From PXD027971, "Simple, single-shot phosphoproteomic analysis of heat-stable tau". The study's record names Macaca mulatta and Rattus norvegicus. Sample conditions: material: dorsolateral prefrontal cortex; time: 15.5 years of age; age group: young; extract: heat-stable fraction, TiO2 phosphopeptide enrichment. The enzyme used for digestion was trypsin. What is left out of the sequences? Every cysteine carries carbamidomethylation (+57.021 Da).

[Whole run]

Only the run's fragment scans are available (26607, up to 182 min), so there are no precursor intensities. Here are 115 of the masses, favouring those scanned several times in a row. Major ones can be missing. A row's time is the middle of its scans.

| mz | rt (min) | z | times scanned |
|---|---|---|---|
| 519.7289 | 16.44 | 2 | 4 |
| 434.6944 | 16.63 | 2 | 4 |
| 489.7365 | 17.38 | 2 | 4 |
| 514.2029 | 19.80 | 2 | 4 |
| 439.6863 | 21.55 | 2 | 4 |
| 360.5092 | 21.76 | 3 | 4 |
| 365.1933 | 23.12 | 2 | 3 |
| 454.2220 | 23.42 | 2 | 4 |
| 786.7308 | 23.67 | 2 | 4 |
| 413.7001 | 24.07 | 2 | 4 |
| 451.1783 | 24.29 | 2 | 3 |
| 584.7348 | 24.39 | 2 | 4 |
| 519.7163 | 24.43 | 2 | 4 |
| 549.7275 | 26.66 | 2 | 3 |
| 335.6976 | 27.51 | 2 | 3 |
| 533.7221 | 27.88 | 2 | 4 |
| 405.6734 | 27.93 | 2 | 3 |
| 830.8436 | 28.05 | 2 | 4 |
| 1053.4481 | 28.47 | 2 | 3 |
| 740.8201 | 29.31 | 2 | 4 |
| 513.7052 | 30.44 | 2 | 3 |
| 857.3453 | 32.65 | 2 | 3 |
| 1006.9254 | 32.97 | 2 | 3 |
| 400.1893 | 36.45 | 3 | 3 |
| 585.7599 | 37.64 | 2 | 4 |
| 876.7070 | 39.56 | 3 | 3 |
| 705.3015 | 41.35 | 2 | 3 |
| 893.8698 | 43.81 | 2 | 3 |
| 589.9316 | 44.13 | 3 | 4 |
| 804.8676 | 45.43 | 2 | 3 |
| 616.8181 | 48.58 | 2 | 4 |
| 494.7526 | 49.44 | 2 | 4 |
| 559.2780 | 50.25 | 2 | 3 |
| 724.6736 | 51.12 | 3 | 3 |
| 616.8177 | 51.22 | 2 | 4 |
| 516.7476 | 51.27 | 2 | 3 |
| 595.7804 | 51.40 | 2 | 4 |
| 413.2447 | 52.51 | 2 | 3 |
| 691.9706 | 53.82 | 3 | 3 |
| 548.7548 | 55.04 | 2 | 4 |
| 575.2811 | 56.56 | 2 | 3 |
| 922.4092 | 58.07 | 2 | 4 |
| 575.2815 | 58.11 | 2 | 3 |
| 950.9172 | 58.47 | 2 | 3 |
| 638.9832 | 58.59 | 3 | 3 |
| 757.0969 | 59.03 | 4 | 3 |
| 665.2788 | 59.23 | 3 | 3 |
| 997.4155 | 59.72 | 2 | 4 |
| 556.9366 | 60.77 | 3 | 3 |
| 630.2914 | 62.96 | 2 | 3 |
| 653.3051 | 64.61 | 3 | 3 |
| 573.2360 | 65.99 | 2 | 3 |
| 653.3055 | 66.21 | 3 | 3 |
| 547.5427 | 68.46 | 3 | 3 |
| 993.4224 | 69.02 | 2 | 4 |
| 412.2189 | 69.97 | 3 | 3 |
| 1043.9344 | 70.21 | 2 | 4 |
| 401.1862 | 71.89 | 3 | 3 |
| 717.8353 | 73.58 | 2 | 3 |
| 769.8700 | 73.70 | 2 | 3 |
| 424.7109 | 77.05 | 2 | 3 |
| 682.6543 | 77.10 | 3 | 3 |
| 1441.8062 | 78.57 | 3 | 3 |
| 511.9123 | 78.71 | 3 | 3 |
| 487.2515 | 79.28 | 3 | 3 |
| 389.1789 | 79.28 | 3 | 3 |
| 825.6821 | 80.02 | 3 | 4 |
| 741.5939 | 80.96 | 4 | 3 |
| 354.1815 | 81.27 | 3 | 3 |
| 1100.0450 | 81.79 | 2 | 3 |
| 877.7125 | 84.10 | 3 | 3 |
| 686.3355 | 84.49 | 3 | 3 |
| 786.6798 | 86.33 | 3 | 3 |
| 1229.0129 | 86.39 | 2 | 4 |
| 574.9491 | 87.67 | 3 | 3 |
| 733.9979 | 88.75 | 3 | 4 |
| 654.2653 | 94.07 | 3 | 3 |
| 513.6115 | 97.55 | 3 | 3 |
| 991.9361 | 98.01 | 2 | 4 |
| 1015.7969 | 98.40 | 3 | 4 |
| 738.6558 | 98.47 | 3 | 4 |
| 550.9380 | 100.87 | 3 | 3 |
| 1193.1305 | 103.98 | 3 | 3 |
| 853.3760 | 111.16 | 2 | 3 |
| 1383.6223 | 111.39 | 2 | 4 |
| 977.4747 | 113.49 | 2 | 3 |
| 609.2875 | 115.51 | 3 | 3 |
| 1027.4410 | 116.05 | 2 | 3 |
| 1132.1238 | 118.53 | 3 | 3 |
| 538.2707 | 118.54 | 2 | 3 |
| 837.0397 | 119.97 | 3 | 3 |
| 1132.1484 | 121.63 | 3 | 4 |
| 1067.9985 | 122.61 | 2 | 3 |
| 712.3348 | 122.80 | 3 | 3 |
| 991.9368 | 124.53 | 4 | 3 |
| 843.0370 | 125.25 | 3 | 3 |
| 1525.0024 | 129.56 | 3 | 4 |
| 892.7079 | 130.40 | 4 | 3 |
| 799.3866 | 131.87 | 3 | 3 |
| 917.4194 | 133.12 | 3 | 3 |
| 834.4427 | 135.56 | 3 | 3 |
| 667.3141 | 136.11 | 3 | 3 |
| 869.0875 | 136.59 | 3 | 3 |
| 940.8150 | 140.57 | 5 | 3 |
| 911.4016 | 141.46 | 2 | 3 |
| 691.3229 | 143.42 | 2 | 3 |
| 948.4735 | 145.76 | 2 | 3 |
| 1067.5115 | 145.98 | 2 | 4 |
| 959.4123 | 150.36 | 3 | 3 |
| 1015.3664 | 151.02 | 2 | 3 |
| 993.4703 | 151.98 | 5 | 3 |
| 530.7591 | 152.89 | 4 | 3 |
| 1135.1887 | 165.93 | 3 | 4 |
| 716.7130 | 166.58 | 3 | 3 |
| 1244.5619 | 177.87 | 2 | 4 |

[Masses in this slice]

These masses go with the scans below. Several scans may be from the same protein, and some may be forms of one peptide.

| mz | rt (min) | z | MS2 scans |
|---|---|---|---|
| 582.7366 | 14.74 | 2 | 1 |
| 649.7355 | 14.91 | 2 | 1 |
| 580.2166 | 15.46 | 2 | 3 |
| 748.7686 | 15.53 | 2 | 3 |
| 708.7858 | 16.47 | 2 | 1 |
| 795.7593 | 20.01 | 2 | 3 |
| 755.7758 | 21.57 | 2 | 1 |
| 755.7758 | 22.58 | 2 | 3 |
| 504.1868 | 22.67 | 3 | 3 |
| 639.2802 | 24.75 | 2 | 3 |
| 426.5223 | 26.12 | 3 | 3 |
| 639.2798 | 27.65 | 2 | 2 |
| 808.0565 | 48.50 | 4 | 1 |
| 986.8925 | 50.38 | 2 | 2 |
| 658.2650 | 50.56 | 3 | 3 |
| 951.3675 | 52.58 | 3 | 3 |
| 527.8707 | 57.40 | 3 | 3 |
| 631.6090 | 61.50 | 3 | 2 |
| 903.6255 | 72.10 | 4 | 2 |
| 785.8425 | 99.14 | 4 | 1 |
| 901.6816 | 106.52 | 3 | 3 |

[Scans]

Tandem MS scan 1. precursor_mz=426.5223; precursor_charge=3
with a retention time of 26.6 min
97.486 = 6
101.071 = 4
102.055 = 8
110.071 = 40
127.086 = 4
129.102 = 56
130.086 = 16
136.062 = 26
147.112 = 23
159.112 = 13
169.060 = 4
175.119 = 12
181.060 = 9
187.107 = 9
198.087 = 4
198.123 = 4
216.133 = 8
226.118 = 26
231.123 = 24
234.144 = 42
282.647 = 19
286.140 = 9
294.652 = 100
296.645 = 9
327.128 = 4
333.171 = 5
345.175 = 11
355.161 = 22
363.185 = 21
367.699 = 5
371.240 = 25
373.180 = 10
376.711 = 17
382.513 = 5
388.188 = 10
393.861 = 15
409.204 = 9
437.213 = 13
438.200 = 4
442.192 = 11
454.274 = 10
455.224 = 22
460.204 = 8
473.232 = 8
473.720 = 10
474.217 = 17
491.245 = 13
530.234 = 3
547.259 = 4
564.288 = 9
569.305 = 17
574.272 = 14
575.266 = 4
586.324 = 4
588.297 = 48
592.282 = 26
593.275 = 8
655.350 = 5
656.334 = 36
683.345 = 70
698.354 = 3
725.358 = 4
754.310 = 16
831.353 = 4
Putative IDs:
* S(ph)QEKHPQESK [secure]
Ion assignments:
294.652	y5++
129.102	y1-H2O
588.297	y5
234.144	y2
110.071	imm(H)
226.118	internal PQ
592.282	b5-H3PO4
147.112	y1
355.161	internal PQE
455.224	b4-H3PO4
363.185	y3
474.217	y4-NH3
130.086	y1-NH3
393.861	prec-H3PO4+++
491.245	y4
345.175	y3-H2O
442.192	internal PQES
473.720	b8-H3PO4++
296.645	b5-H3PO4++
286.140	y5-NH3++
409.204	b7-H3PO4++
216.133	y2-H2O
102.055	imm(E)
473.232	y4-H2O
198.123	internal PQ-CO
327.128	b3-H3PO4
198.087	b2-H3PO4
725.358	y6
101.071	imm(Q)

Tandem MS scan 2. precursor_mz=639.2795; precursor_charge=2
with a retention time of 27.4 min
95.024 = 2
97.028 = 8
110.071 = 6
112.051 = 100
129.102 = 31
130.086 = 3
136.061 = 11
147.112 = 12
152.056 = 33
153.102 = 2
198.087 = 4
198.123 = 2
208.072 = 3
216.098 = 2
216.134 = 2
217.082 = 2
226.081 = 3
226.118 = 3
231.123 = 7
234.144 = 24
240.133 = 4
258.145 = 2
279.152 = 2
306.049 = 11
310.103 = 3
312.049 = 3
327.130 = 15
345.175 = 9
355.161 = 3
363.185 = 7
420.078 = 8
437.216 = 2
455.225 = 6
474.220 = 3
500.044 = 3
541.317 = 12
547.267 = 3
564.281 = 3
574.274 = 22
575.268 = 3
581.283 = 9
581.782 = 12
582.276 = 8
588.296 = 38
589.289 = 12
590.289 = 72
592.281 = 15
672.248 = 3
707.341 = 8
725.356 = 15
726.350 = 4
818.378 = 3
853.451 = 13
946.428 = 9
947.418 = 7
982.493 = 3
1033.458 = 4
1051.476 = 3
Same neutral mass as scan 1, at another charge. Shared peaks include that scan's y1, y2, y3, y5 and y6.
Putative IDs:
* S(ph)QEKHPQESK [secure]
Ion assignments:
590.289	prec-H3PO4++
588.296	y5
129.102	y1-H2O
234.144	y2
327.130	b3-H3PO4
725.356	y6
592.281	b5-H3PO4
853.451	y7
147.112	y1
946.428	b8-H3PO4
345.175	y3-H2O
707.341	y6-H2O
363.185	y3
110.071	imm(H)
455.225	b4-H3PO4
198.087	b2-H3PO4
240.133	internal EK-H2O
1033.458	b9-H3PO4
672.248	b5-H2O
982.493	y8
130.086	y1-NH3
355.161	internal PQE
226.118	internal PQ
547.267	y9-NH3++
474.220	y4-NH3
216.134	y2-H2O
198.123	internal PQ-CO
217.082	internal ES
258.145	internal EK

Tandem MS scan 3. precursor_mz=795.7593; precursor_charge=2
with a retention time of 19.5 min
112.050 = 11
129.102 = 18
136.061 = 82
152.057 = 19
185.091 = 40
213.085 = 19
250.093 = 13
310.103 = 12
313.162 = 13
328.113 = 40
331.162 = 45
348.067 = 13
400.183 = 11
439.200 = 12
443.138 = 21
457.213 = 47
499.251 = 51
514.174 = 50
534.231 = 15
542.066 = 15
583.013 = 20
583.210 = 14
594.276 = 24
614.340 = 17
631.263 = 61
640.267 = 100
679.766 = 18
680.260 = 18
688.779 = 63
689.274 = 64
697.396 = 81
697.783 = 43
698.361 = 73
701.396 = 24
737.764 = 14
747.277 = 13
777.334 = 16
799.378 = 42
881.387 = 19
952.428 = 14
Putative IDs:
* DPDDASEAHGS(ph)S(ph)SR [outside chance]
* DPDDASEAHGS(ph)SS(ph)R [outside chance]
* DPDDASEAHGSS(ph)S(ph)R [outside chance]
* DPDDAS(ph)EAHGS(ph)SSR [outside chance]
Ion assignments under the best match:
514.174	b5
185.091	a2
328.113	b3
443.138	b4
213.085	b2
583.210	b6-H2O
310.103	b3-H2O

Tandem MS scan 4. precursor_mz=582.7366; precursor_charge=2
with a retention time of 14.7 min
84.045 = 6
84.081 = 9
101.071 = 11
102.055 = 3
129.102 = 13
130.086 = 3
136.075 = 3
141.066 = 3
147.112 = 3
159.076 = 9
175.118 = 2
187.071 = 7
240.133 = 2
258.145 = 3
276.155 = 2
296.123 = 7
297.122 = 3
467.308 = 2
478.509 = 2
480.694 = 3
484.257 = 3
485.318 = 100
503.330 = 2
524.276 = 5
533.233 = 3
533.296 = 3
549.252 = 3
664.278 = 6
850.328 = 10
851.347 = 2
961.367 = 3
Putative IDs:
* GEQGEDGSEEK [secure]
Ion assignments:
129.102	y1-H2O
101.071	imm(Q)
159.076	a2
84.081	imm(K-NH3)
187.071	b2
84.045	imm(E-H2O)
664.278	y6
480.694	y9-H2O++
147.112	y1
549.252	y5
130.086	y1-NH3
297.122	b3-H2O
258.145	y2-H2O
961.367	y9-NH3
102.055	imm(E)
276.155	y2

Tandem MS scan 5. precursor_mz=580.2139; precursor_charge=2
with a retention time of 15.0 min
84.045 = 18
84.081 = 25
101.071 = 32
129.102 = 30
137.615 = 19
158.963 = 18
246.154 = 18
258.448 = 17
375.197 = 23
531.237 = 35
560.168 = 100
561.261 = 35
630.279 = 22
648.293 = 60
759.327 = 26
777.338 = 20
Putative IDs:
* SS(ph)QESGEEAR [uncertain]
* S(ph)SQESGEEAR [uncertain]
Ion assignments under the best match:
648.293	y6
561.261	y5
101.071	imm(Q)
759.327	y7-H2O
375.197	y3
630.279	y6-H2O
777.338	y7
84.045	imm(E-H2O)
246.154	y2

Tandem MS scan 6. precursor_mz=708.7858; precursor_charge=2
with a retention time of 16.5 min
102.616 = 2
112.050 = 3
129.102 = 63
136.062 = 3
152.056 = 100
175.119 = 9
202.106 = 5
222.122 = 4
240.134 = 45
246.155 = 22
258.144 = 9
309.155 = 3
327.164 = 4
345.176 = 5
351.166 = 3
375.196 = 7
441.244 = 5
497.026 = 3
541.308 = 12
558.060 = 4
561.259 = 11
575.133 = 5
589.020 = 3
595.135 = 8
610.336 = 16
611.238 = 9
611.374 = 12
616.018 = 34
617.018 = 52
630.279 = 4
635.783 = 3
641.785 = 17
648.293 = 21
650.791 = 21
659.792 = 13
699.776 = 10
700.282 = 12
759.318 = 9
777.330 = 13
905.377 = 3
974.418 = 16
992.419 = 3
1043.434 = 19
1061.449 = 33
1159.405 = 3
Putative IDs:
* EKSS(ph)QESGEEAR [favoured]
* EKS(ph)SQESGEEAR [outside chance]
Ion assignments under the best match:
240.134	b2-H2O
1061.449	y10-H3PO4
246.155	y2
648.293	y6
974.418	y9-H3PO4
777.330	y7
659.792	prec-H3PO4++
700.282	prec-H2O++ isotope
561.259	y5
699.776	prec-H2O++
759.318	y7-H2O
175.119	y1
258.144	b2
375.196	y3
345.176	b3
630.279	y6-H2O
327.164	b3-H2O
1159.405	y10
905.377	y8

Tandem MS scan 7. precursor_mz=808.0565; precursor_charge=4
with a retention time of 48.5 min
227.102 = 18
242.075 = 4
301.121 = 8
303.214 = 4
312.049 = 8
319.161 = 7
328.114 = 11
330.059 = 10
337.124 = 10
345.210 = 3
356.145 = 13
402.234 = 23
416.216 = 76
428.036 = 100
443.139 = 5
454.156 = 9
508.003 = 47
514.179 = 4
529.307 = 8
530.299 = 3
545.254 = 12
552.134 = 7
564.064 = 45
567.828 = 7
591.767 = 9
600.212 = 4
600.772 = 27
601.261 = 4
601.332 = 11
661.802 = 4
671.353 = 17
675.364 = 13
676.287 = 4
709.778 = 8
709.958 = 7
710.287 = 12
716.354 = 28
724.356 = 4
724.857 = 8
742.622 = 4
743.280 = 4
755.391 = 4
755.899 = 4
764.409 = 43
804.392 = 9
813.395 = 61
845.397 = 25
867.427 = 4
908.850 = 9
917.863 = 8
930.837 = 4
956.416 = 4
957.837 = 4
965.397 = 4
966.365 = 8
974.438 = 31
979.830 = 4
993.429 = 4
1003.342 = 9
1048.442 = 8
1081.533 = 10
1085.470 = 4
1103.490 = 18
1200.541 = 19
Putative IDs:
* DPDDAS(ph)EAHGS(ph)SSREEAGAPEEEDAQGPTK [outside chance]
* DPDDAS(ph)EAHGSSS(ph)REEAGAPEEEDAQGPTK [outside chance]
* DPDDAS(ph)EAHGSS(ph)SREEAGAPEEEDAQGPTK [outside chance]
* DPDDASEAHGS(ph)SS(ph)REEAGAPEEEDAQGPTK [outside chance]
Ion assignments under the best match:
974.438	y9
716.354	y7
600.772	y11++
845.397	y8
402.234	y4
1200.541	y11
1103.490	y10
356.145	internal PEE
328.114	b3
601.332	y6
591.767	y11-H2O++
966.365	b19-H3PO4++
443.139	b4
930.837	b18-H3PO4++
514.179	b5
1085.470	y10-H2O
979.830	b18++
956.416	y9-H2O
600.212	internal PEEED
345.210	y3
530.299	y5

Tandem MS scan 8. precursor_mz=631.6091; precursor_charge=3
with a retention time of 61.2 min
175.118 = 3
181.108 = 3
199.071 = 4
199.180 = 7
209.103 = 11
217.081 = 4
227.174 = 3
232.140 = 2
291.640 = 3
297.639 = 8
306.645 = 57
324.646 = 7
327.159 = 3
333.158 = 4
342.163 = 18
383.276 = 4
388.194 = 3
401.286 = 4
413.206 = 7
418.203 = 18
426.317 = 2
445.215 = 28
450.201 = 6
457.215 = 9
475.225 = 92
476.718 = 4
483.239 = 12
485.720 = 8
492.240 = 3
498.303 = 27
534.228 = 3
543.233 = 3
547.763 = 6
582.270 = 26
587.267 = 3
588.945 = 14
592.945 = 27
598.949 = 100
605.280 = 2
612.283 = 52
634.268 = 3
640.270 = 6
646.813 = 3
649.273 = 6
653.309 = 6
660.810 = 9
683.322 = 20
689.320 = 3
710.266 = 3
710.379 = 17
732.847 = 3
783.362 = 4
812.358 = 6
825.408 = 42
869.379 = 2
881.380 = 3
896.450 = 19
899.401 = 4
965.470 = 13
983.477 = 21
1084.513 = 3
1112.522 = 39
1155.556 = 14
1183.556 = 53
Putative IDs:
* LLRDPDDASEAHGSS(ph)SR [outside chance]
* LLRDPDDASEAHGSSS(ph)R [outside chance]
* LLRDPDDASEAHGS(ph)SSR [outside chance]
Ion assignments under the best match:
598.949	prec-H3PO4+++
475.225	y5-H3PO4
306.645	y6-H3PO4++
1183.556	b11
612.283	y6-H3PO4
825.408	b7
1112.522	b10
498.303	b4
983.477	b9
683.322	y7-H3PO4
896.450	b8
418.203	y4-H3PO4
342.163	y7-H3PO4++
710.379	b6
1155.556	a11
965.470	b9-H2O
483.239	b9-H2O++
209.103	internal AH
660.810	b12++
485.720	y10-H3PO4++
199.180	a2
413.206	b7++
812.358	y8-H3PO4
450.201	y9-H3PO4++
649.273	y13-H3PO4++
547.763	b10-H2O++
899.401	y9-H3PO4
217.081	internal SE
383.276	b3
199.071	internal SE-H2O
689.320	b13++
543.233	y11-H3PO4++
175.118	y1
181.108	internal AH-CO
492.240	b9++
732.847	b14++
227.174	b2
710.266	y6

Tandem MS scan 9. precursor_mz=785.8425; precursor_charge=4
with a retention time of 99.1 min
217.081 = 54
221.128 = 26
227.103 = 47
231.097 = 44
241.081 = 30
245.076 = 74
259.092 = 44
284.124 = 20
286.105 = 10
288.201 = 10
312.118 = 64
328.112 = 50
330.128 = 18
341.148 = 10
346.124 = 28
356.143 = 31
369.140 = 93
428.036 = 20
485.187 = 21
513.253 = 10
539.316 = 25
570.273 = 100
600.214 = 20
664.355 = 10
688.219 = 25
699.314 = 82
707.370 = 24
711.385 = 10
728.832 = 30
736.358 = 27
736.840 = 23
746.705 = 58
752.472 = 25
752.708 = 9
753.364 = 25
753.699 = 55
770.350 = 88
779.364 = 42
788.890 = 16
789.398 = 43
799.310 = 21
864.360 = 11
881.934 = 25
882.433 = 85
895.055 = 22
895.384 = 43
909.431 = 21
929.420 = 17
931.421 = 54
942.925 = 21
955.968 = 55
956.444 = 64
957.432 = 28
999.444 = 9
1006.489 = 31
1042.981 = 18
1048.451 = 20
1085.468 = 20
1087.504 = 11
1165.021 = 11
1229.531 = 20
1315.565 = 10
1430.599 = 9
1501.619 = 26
Putative IDs:
* EEAGAPEEEDAQGPTKADTEEWAEGGGHSR [probable]
Ion assignments:
570.273	y6
369.140	b4-H2O
770.350	y8
699.314	y7
956.444	y9
312.118	b3-H2O
328.112	internal DTE-H2O
231.097	a2
259.092	b2
895.384	y25+++ isotope
356.143	internal PEE
241.081	b2-H2O
346.124	internal DTE
1501.619	y14
895.055	y25+++
942.925	y18++
485.187	internal PEEE
1085.468	y10
600.214	internal PEEED
330.128	b3
513.253	y5
1315.565	y12
1430.599	y13

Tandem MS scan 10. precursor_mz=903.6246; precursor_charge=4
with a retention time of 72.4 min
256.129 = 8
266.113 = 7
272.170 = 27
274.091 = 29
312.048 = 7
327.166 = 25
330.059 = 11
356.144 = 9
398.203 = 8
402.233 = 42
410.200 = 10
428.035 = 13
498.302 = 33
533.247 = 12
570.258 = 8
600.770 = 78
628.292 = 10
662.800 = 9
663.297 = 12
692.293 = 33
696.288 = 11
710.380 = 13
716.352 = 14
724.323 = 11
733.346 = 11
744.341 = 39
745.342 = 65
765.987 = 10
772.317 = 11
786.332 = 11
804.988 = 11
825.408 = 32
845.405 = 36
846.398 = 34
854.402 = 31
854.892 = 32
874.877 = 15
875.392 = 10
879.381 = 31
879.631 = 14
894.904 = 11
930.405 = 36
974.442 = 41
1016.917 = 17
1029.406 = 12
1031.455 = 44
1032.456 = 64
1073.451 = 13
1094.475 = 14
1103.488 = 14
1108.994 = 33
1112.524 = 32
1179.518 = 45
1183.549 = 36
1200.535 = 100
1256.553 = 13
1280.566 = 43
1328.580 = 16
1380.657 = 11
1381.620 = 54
Putative IDs:
* LLRDPDDASEAHGS(ph)S(ph)SREEAGAPEEEDAQGPTK [outside chance]
* LLRDPDDASEAHGS(ph)SS(ph)REEAGAPEEEDAQGPTK [outside chance]
* LLRDPDDASEAHGSS(ph)S(ph)REEAGAPEEEDAQGPTK [outside chance]
Ion assignments under the best match:
1200.535	y11
600.770	y11++
1381.620	y14-H2O
402.233	y4
974.442	y9
1183.549	b11
845.405	y8
498.302	b4
825.408	b7
1112.524	b10
1328.580	y13
1103.488	y10
716.352	y7
710.380	b6
356.144	internal PEE
256.129	internal GPT

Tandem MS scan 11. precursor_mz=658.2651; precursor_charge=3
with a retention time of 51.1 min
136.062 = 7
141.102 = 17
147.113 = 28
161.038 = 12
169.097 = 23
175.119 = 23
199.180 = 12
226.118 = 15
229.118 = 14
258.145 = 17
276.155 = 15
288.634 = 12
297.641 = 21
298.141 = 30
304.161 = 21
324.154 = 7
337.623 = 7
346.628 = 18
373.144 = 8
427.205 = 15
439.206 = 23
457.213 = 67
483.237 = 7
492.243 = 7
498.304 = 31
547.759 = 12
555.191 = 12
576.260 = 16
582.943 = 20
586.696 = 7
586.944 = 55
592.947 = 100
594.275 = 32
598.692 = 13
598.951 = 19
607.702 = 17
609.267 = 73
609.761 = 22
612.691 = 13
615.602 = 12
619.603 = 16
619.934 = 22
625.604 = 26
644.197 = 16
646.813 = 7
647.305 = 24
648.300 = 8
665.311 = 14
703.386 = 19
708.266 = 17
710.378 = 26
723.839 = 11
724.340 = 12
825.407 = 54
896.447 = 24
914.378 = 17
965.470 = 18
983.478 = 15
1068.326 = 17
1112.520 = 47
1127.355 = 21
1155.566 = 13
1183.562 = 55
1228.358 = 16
Putative IDs:
* LLRDPDDASEAHGS(ph)S(ph)SR [uncertain]
* LLRDPDDASEAHGS(ph)SS(ph)R [uncertain]
* LLRDPDDASEAHGSS(ph)S(ph)R [outside chance]
Ion assignments under the best match:
1183.562	b11
825.407	b7
1112.520	b10
498.304	b4
710.378	b6
625.604	prec-H3PO4+++
896.447	b8
175.119	y1
346.628	y6-H3PO4++
965.470	b9-H2O
983.478	b9
1155.566	a11
199.180	a2
724.340	b14-H3PO4++ isotope
547.759	b10-H2O++
555.191	y5-H3PO4
723.839	b14-H3PO4++
483.237	b9-H2O++
492.243	b9++

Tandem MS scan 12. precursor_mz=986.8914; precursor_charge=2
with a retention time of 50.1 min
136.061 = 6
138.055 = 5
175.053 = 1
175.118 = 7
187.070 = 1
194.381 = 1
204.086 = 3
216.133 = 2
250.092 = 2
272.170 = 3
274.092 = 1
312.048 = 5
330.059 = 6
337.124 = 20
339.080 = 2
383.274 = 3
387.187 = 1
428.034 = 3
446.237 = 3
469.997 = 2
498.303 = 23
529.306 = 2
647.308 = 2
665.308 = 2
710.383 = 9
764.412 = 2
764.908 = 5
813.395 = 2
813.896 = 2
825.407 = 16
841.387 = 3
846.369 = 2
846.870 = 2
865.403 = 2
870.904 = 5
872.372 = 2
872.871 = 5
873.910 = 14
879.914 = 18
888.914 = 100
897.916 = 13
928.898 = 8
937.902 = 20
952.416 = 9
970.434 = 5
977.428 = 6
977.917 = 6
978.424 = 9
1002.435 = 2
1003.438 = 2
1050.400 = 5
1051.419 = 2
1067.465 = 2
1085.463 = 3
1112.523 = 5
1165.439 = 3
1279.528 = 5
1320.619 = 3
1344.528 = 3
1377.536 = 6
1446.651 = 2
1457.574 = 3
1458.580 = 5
Putative IDs:
* LLRDPDDASEAHGS(ph)SS(ph)R [uncertain]
* LLRDPDDASEAHGS(ph)S(ph)SR [uncertain]
* LLRDPDDASEAHGSS(ph)S(ph)R [outside chance]
Ion assignments under the best match:
498.303	b4
937.902	prec-H3PO4++
825.407	b7
710.383	b6
175.118	y1
1112.523	b10
1050.400	y10-H3PO4
1320.619	b12
383.274	b3
1446.651	b14-H3PO4

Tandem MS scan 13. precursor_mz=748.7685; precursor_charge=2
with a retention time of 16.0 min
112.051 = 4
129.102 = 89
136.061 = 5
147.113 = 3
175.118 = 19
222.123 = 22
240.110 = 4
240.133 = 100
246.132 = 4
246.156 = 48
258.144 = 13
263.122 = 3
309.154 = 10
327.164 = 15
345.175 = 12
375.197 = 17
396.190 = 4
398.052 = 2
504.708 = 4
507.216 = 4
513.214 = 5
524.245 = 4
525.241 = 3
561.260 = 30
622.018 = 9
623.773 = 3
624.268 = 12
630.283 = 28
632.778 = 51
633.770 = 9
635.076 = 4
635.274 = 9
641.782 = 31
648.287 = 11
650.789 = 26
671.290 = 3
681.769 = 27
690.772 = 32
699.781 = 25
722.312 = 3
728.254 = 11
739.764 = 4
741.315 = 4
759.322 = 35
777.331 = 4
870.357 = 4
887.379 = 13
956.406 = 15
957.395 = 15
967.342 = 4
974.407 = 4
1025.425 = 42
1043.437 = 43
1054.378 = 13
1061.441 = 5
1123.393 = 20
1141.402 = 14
Putative IDs:
* EKSS(ph)QES(ph)GEEAR [probable]
* EKS(ph)SQES(ph)GEEAR [outside chance]
Ion assignments under the best match:
240.133	b2-H2O
246.156	y2
759.322	y7-H3PO4
561.260	y5
630.283	y6-H3PO4
699.781	prec-H3PO4++
175.118	y1
375.197	y3
327.164	b3-H2O
1141.402	y10-H3PO4
258.144	b2
887.379	y8-H3PO4
1054.378	y9-H3PO4
345.175	b3
728.254	y6
739.764	prec-H2O++
967.342	y8-H2O

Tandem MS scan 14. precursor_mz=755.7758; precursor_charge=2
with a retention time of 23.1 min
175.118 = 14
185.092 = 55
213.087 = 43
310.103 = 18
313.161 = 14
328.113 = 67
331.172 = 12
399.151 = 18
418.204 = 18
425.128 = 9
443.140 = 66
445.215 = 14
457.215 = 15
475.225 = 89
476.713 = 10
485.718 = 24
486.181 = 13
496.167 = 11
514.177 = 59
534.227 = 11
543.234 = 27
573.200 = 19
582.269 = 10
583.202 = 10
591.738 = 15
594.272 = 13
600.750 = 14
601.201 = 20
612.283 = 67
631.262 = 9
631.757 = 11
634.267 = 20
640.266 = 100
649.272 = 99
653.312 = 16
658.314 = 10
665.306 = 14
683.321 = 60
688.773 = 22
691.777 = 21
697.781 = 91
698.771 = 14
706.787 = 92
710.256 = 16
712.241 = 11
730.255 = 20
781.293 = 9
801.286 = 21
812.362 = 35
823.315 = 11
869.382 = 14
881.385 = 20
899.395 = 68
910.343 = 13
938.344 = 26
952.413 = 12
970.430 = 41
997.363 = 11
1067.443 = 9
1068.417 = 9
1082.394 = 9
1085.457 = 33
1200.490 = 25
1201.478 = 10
Putative IDs:
* DPDDASEAHGSSS(ph)R [favoured]
* DPDDASEAHGSS(ph)SR [outside chance]
Ion assignments under the best match:
649.272	y13-H3PO4++
706.787	prec-H3PO4++
475.225	y5-H3PO4
899.395	y9-H3PO4
328.113	b3
612.283	y6-H3PO4
443.140	b4
683.321	y7-H3PO4
514.177	b5
185.092	a2
213.087	b2
970.430	y10-H3PO4
812.362	y8-H3PO4
1085.457	y11-H3PO4
543.234	y11-H3PO4++
938.344	b9
1200.490	y12-H3PO4
485.718	y10-H3PO4++
801.286	b8
601.201	b6
730.255	b7
573.200	y5
399.151	internal PDDA
310.103	b3-H2O
418.204	y4-H3PO4
710.256	y6
600.750	y12-H3PO4++
175.118	y1
486.181	a5
910.343	y8
331.172	y3-H3PO4
712.241	b7-H2O
997.363	y9
496.167	b5-H2O
583.202	b6-H2O
1068.417	y10
425.128	b4-H2O
1082.394	b11
781.293	y7

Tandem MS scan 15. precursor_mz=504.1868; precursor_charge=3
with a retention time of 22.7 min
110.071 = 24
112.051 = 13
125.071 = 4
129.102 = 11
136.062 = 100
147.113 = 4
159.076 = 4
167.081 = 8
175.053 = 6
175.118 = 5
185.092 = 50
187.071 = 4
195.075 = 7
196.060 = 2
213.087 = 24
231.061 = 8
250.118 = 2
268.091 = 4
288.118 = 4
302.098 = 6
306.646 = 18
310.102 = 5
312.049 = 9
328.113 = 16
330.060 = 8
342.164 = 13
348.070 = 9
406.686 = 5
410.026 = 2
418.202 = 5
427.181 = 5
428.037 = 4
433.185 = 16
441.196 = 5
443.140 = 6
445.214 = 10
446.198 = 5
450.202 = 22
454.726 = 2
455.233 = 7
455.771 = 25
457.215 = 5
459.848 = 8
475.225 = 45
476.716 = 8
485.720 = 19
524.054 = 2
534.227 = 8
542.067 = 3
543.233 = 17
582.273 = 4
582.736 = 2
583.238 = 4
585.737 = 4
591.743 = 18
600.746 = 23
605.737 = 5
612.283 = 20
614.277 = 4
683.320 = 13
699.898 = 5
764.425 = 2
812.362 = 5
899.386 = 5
Putative IDs:
* DPDDASEAHGS(ph)SSR [uncertain]
* DPDDASEAHGSSS(ph)R [outside chance]
* DPDDASEAHGSS(ph)SR [outside chance]
Ion assignments under the best match:
185.092	a2
475.225	y5-H3PO4
213.087	b2
110.071	imm(H)
600.746	y12-H3PO4++
450.202	y9-H3PO4++
612.283	y6-H3PO4
485.720	y10-H3PO4++
306.646	y6-H3PO4++
543.233	y11-H3PO4++
328.113	b3
342.164	y7-H3PO4++
683.320	y7-H3PO4
231.061	internal DD
195.075	b2-H2O
302.098	internal DDA
443.140	b4
418.202	y4-H3PO4
406.686	y8-H3PO4++
310.102	b3-H2O
175.118	y1
812.362	y8-H3PO4
899.386	y9-H3PO4
159.076	internal AS
187.071	internal DA
288.118	internal ASE

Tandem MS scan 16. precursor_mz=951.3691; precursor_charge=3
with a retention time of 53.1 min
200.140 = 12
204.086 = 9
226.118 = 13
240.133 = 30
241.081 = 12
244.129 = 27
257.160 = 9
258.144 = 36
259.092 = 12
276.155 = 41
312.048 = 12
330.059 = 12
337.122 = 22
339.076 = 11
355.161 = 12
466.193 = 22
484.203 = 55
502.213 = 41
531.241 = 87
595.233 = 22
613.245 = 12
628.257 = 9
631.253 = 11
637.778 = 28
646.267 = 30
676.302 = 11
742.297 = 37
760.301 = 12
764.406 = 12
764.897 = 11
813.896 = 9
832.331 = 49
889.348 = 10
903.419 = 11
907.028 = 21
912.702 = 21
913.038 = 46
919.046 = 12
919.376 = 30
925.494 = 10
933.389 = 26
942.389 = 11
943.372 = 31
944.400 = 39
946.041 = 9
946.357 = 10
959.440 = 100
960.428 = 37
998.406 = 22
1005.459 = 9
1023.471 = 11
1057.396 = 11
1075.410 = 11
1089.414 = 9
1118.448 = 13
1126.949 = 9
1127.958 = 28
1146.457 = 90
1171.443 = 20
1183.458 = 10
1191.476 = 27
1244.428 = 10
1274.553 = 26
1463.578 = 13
Putative IDs:
* EDKEEEEGENYQKGEQGEDGS(ph)EEK [secure]
Ion assignments:
1146.457	y11-H3PO4
531.241	y5-H3PO4
484.203	b4-H2O
832.331	y14++
276.155	y2
502.213	b4
742.297	b6-H2O
258.144	y2-H2O
646.267	y6-H3PO4
637.778	y12-H3PO4++
244.129	internal DK
1191.476	y21-H3PO4++
933.389	y17-H3PO4++
1274.553	y12-H3PO4
595.233	b10++
1171.443	b10-H2O
613.245	b5-H2O
241.081	internal EE-H2O
355.161	b3-H2O
760.301	b6
259.092	internal EE
631.253	b5
1075.410	b9
1057.396	b9-H2O
1244.428	y11
889.348	b7
946.357	b8
1126.949	y20-H3PO4++
257.160	internal QK
1089.414	y10-H3PO4

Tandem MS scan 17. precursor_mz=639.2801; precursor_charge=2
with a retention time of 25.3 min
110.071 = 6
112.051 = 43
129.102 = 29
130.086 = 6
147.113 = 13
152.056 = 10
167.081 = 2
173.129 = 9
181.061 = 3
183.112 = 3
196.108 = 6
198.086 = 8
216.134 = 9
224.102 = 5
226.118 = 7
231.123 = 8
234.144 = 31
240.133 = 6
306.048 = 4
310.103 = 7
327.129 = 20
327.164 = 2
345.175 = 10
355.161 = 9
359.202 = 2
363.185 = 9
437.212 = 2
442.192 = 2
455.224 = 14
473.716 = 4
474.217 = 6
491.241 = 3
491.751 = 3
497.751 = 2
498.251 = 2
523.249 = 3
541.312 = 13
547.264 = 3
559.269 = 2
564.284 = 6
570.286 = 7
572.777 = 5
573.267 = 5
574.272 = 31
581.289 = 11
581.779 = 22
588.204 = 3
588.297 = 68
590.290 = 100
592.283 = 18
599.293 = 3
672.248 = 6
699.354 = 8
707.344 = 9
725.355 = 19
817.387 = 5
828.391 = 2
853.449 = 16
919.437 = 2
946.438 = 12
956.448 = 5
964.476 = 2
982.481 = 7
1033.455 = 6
The same neutral mass as scan 1, in a different charge state. The peaks in common include that scan's y1, y2, y3, y4, y5 and y6.
Putative IDs:
* S(ph)QEKHPQESK [secure]
Ion assignments:
590.290	prec-H3PO4++
588.297	y5
234.144	y2
129.102	y1-H2O
327.129	b3-H3PO4
725.355	y6
592.283	b5-H3PO4
853.449	y7
455.224	b4-H3PO4
147.113	y1
946.438	b8-H3PO4
345.175	y3-H2O
363.185	y3
355.161	internal PQE
707.344	y6-H2O
216.134	y2-H2O
198.086	b2-H3PO4
570.286	y5-H2O
226.118	internal PQ
474.217	y4-NH3
130.086	y1-NH3
672.248	b5-H2O
110.071	imm(H)
817.387	b7-H3PO4
473.716	b8-H3PO4++
491.241	y4
547.264	y9-NH3++
491.751	y8++
442.192	internal PQES
964.476	y8-H2O

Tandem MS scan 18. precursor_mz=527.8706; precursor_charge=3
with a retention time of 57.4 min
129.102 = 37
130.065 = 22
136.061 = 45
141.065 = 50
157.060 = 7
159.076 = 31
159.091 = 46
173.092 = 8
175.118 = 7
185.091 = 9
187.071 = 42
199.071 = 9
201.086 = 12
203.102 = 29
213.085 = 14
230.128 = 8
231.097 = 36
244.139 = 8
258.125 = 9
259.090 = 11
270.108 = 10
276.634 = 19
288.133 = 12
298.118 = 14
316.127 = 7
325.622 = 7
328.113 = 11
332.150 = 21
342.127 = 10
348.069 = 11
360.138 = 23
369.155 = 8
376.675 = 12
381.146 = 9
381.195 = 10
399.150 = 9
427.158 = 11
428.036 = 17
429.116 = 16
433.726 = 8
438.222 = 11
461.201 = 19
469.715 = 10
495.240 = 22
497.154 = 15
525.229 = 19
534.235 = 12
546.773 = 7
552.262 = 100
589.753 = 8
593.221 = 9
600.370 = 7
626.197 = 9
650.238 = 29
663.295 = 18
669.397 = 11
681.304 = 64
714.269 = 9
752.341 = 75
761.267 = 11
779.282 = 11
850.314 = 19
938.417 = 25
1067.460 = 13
Putative IDs:
* ADTEEWAEGGGHS(ph)R [secure]
Ion assignments:
552.262	y6-H3PO4
752.341	y8-H3PO4
681.304	y7-H3PO4
159.091	imm(W)
187.071	b2
231.097	internal TE
159.076	a2
203.102	internal TE-CO
650.238	y6
938.417	y9-H3PO4
360.138	internal TEE
495.240	y5-H3PO4
276.634	y6-H3PO4++
850.314	y8
213.085	internal TE-H2O
298.118	internal EW-H2O
1067.460	y10-H3PO4
201.086	internal AE
288.133	internal EW-CO
376.675	y8-H3PO4++
534.235	y10-H3PO4++
779.282	y7
259.090	internal EE
438.222	y4-H3PO4
761.267	y7-H2O
381.195	y3-H3PO4
469.715	y9-H3PO4++
342.127	internal TEE-H2O
270.108	b3-H2O
399.150	b4-H2O
593.221	y5
258.125	internal WA
714.269	b6-H2O
244.139	y2-H3PO4
173.092	internal AE-CO
230.128	internal WA-CO
316.127	internal EW
175.118	y1
325.622	y6++

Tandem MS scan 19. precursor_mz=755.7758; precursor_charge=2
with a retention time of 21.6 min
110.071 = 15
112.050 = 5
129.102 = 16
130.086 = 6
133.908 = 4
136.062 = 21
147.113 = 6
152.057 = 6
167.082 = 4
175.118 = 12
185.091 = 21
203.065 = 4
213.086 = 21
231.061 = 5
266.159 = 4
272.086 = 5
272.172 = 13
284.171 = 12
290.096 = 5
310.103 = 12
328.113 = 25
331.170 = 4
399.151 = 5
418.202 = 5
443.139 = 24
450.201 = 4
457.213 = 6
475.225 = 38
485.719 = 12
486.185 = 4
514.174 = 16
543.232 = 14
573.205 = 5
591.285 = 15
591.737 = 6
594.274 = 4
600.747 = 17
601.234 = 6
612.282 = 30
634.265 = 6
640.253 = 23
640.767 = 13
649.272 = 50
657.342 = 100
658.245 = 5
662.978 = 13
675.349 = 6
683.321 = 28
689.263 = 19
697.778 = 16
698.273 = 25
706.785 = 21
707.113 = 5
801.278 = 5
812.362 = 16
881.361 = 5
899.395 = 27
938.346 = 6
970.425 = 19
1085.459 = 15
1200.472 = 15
Putative IDs:
* DPDDASEAHGSSS(ph)R [uncertain]
* DPDDASEAHGSS(ph)SR [outside chance]
* DPDDASEAHGS(ph)SSR [outside chance]
Ion assignments under the best match:
649.272	y13-H3PO4++
475.225	y5-H3PO4
612.282	y6-H3PO4
683.321	y7-H3PO4
899.395	y9-H3PO4
328.113	b3
443.139	b4
706.785	prec-H3PO4++
185.091	a2
213.086	b2
970.425	y10-H3PO4
600.747	y12-H3PO4++
514.174	b5
812.362	y8-H3PO4
110.071	imm(H)
1085.459	y11-H3PO4
1200.472	y12-H3PO4
543.232	y11-H3PO4++
175.118	y1
485.719	y10-H3PO4++
310.103	b3-H2O
938.346	b9
573.205	y5
399.151	internal PDDA
418.202	y4-H3PO4
231.061	internal DD
203.065	internal DD-CO
331.170	y3-H3PO4
486.185	a5
450.201	y9-H3PO4++

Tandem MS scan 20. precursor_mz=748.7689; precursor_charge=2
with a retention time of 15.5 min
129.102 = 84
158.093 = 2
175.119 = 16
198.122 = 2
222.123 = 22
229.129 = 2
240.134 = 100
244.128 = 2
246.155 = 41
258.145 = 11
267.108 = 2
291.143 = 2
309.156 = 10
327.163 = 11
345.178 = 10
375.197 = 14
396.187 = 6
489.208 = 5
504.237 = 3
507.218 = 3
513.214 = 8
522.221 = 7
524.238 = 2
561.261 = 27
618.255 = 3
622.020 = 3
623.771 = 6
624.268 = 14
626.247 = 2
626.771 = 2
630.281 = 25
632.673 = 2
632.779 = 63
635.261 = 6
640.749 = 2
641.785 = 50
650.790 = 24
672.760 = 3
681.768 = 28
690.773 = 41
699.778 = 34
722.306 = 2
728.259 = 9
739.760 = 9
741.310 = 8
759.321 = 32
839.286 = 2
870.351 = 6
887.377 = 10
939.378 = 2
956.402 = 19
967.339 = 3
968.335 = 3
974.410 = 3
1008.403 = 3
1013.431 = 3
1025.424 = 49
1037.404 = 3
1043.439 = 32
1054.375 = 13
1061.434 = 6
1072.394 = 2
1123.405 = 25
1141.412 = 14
The same precursor as scan 13. Recurring here: that scan's b2, b3, y1, y2, y3, y5 and y6.
Putative IDs:
* EKSS(ph)QES(ph)GEEAR [favoured]
* EKS(ph)SQES(ph)GEEAR [outside chance]
Ion assignments under the best match:
240.134	b2-H2O
246.155	y2
699.778	prec-H3PO4++
759.321	y7-H3PO4
561.261	y5
630.281	y6-H3PO4
175.119	y1
1141.412	y10-H3PO4
375.197	y3
1054.375	y9-H3PO4
327.163	b3-H2O
258.145	b2
345.178	b3
887.377	y8-H3PO4
739.760	prec-H2O++
728.259	y6
635.261	y11-H3PO4++
504.237	y4
968.335	y8-NH3
967.339	y8-H2O
158.093	y1-NH3
839.286	y7-H2O
229.129	y2-NH3

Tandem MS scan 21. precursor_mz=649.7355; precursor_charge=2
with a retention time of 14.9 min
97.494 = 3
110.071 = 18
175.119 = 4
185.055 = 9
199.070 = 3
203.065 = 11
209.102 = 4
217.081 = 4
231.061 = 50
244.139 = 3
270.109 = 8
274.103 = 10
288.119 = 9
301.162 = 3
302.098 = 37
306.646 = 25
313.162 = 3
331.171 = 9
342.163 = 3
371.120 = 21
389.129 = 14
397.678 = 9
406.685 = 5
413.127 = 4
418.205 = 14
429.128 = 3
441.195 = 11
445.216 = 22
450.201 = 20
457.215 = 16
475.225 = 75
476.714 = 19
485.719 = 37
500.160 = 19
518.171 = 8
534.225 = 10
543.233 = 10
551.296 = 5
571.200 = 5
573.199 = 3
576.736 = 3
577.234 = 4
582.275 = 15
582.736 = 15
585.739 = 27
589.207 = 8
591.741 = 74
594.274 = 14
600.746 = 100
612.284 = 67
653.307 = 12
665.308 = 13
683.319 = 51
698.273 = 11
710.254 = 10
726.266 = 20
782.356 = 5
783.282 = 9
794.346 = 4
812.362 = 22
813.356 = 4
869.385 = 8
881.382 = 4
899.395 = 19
Putative IDs:
* DDASEAHGSSS(ph)R [favoured]
* DDASEAHGSS(ph)SR [outside chance]
* DDASEAHGS(ph)SSR [outside chance]
Ion assignments under the best match:
600.746	prec-H3PO4++
475.225	y5-H3PO4
612.284	y6-H3PO4
683.319	y7-H3PO4
231.061	b2
485.719	y10-H3PO4++
302.098	b3
306.646	y6-H3PO4++
812.362	y8-H3PO4
371.120	b4-H2O
450.201	y9-H3PO4++
726.266	b7
500.160	b5-H2O
899.395	y9-H3PO4
110.071	imm(H)
389.129	b4
418.205	y4-H3PO4
698.273	a7
203.065	a2
274.103	a3
543.233	y11-H3PO4++
710.254	y6
288.119	internal ASE
331.171	y3-H3PO4
783.282	b8
270.109	internal ASE-H2O
518.171	b5
589.207	b6
406.685	y8-H3PO4++
571.200	b6-H2O
175.119	y1
209.102	internal AH
217.081	internal SE
199.070	internal SE-H2O
573.199	y5
244.139	y2-H3PO4
342.163	y7-H3PO4++

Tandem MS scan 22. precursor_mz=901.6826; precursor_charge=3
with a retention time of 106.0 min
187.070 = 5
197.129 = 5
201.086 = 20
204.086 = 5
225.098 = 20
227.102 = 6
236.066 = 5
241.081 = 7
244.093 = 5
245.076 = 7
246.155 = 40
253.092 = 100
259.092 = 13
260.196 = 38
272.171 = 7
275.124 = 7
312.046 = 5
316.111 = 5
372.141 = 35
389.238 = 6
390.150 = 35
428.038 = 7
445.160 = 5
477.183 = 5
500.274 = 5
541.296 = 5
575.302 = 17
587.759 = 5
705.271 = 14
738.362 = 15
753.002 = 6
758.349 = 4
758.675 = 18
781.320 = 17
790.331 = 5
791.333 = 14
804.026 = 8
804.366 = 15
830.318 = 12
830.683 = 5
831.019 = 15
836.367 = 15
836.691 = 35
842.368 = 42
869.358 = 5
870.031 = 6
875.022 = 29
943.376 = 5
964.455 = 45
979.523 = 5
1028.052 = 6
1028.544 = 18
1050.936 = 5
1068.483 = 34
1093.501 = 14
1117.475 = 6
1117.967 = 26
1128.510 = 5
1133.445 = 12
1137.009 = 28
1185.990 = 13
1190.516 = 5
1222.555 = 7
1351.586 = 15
Putative IDs:
* DHHST(ph)HYRAS(ph)EEEPEYGEEIK [uncertain]
* DHHSTHY(ph)RAS(ph)EEEPEYGEEIK [outside chance]
* DHHST(ph)HY(ph)RASEEEPEYGEEIK [outside chance]
* DHHS(ph)THYRAS(ph)EEEPEYGEEIK [outside chance]
Ion assignments under the best match:
253.092	b2
964.455	y8
260.196	y2
372.141	b3-H2O
390.150	b3
225.098	a2
575.302	y5
738.362	y6
1351.586	y11
1093.501	y9
705.271	internal PEYGEE
389.238	y3
477.183	b4
500.274	y4-H2O
316.111	internal GEE

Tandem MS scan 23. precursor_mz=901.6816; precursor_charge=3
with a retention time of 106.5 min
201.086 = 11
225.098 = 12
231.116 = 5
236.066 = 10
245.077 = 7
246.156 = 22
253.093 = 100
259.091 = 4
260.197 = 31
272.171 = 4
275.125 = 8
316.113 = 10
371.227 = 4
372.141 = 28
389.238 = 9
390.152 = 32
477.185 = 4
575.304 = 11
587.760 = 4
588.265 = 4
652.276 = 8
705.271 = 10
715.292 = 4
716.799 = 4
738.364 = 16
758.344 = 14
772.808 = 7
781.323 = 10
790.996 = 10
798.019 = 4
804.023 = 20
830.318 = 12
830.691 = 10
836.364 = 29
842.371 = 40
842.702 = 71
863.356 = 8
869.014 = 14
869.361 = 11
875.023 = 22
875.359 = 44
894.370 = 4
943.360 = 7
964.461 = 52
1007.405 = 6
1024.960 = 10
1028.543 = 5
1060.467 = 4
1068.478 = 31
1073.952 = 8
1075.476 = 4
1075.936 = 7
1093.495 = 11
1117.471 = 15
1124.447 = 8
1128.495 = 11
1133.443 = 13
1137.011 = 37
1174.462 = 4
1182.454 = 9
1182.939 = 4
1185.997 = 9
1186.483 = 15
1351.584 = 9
Putative IDs:
* DHHS(ph)THYRAS(ph)EEEPEYGEEIK [uncertain]
* DHHSTHY(ph)RAS(ph)EEEPEYGEEIK [outside chance]
* DHHS(ph)T(ph)HYRASEEEPEYGEEIK [outside chance]
* DHHS(ph)THY(ph)RASEEEPEYGEEIK [outside chance]
Ion assignments under the best match:
253.093	b2
964.461	y8
390.152	b3
260.197	y2
372.141	b3-H2O
738.364	y6
869.014	prec-H3PO4+++
225.098	a2
575.304	y5
1093.495	y9
1024.960	y17-H3PO4++
705.271	internal PEYGEE
316.113	internal GEE
1351.584	y11
389.238	y3
1073.952	y17++
371.227	y3-H2O

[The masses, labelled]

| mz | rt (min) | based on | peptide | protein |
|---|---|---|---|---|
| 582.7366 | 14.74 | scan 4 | GEQGEDGSEEK | CHGB |
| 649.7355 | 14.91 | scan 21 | DDASEAHGSSS(ph)R (site uncertain) | CHGB |
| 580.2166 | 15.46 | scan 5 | SS(ph)QESGEEAR (site uncertain) | CHGB |
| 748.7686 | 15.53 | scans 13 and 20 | EKSS(ph)QES(ph)GEEAR (site uncertain) | CHGB |
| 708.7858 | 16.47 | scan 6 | EKSS(ph)QESGEEAR (site uncertain) | CHGB |
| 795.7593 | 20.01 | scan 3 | DPDDASEAHGS(ph)S(ph)SR (only a guess) | CHGB, if the peptide is right |
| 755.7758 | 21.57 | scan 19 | DPDDASEAHGSSS(ph)R (site uncertain) | CHGB |
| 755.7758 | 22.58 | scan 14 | DPDDASEAHGSSS(ph)R (site uncertain) | CHGB |
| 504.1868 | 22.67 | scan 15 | DPDDASEAHGS(ph)SSR (site uncertain) | CHGB |
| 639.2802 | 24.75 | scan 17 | S(ph)QEKHPQESK | CHGB |
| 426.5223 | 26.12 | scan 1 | S(ph)QEKHPQESK | CHGB |
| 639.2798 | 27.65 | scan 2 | S(ph)QEKHPQESK | CHGB |
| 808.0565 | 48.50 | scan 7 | DPDDAS(ph)EAHGS(ph)SSREEAGAPEEEDAQGPTK (only a guess) | CHGB, if the peptide is right |
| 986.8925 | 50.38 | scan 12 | LLRDPDDASEAHGS(ph)SS(ph)R (site uncertain) | CHGB |
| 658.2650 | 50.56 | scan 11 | LLRDPDDASEAHGS(ph)S(ph)SR (site uncertain) | CHGB |
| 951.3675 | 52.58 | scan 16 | EDKEEEEGENYQKGEQGEDGS(ph)EEK | CHGB |
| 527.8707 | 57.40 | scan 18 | ADTEEWAEGGGHS(ph)R | CHGB |
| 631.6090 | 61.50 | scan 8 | LLRDPDDASEAHGSS(ph)SR (site uncertain) | CHGB |
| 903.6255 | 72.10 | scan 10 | LLRDPDDASEAHGS(ph)S(ph)SREEAGAPEEEDAQGPTK (site uncertain) | CHGB |
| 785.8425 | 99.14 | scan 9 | EEAGAPEEEDAQGPTKADTEEWAEGGGHSR | CHGB |
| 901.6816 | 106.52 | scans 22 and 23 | DHHS(ph)THYRAS(ph)EEEPEYGEEIK (site uncertain) | CHGB |

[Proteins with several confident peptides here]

- Scans 1, 2, 4, 5, 6, 8, 9, 10, 11, 12, 13, 14, 15, 16, 17, 18, 19, 20, 21, 22 and 23: 12 peptides of Secretogranin-1 (CHGB, A0A5F8A667). These scans cover residues 138-184, 216-239, 286-307 and 379-399 of its 730 residues. Scans 3 and 7 may belong here too.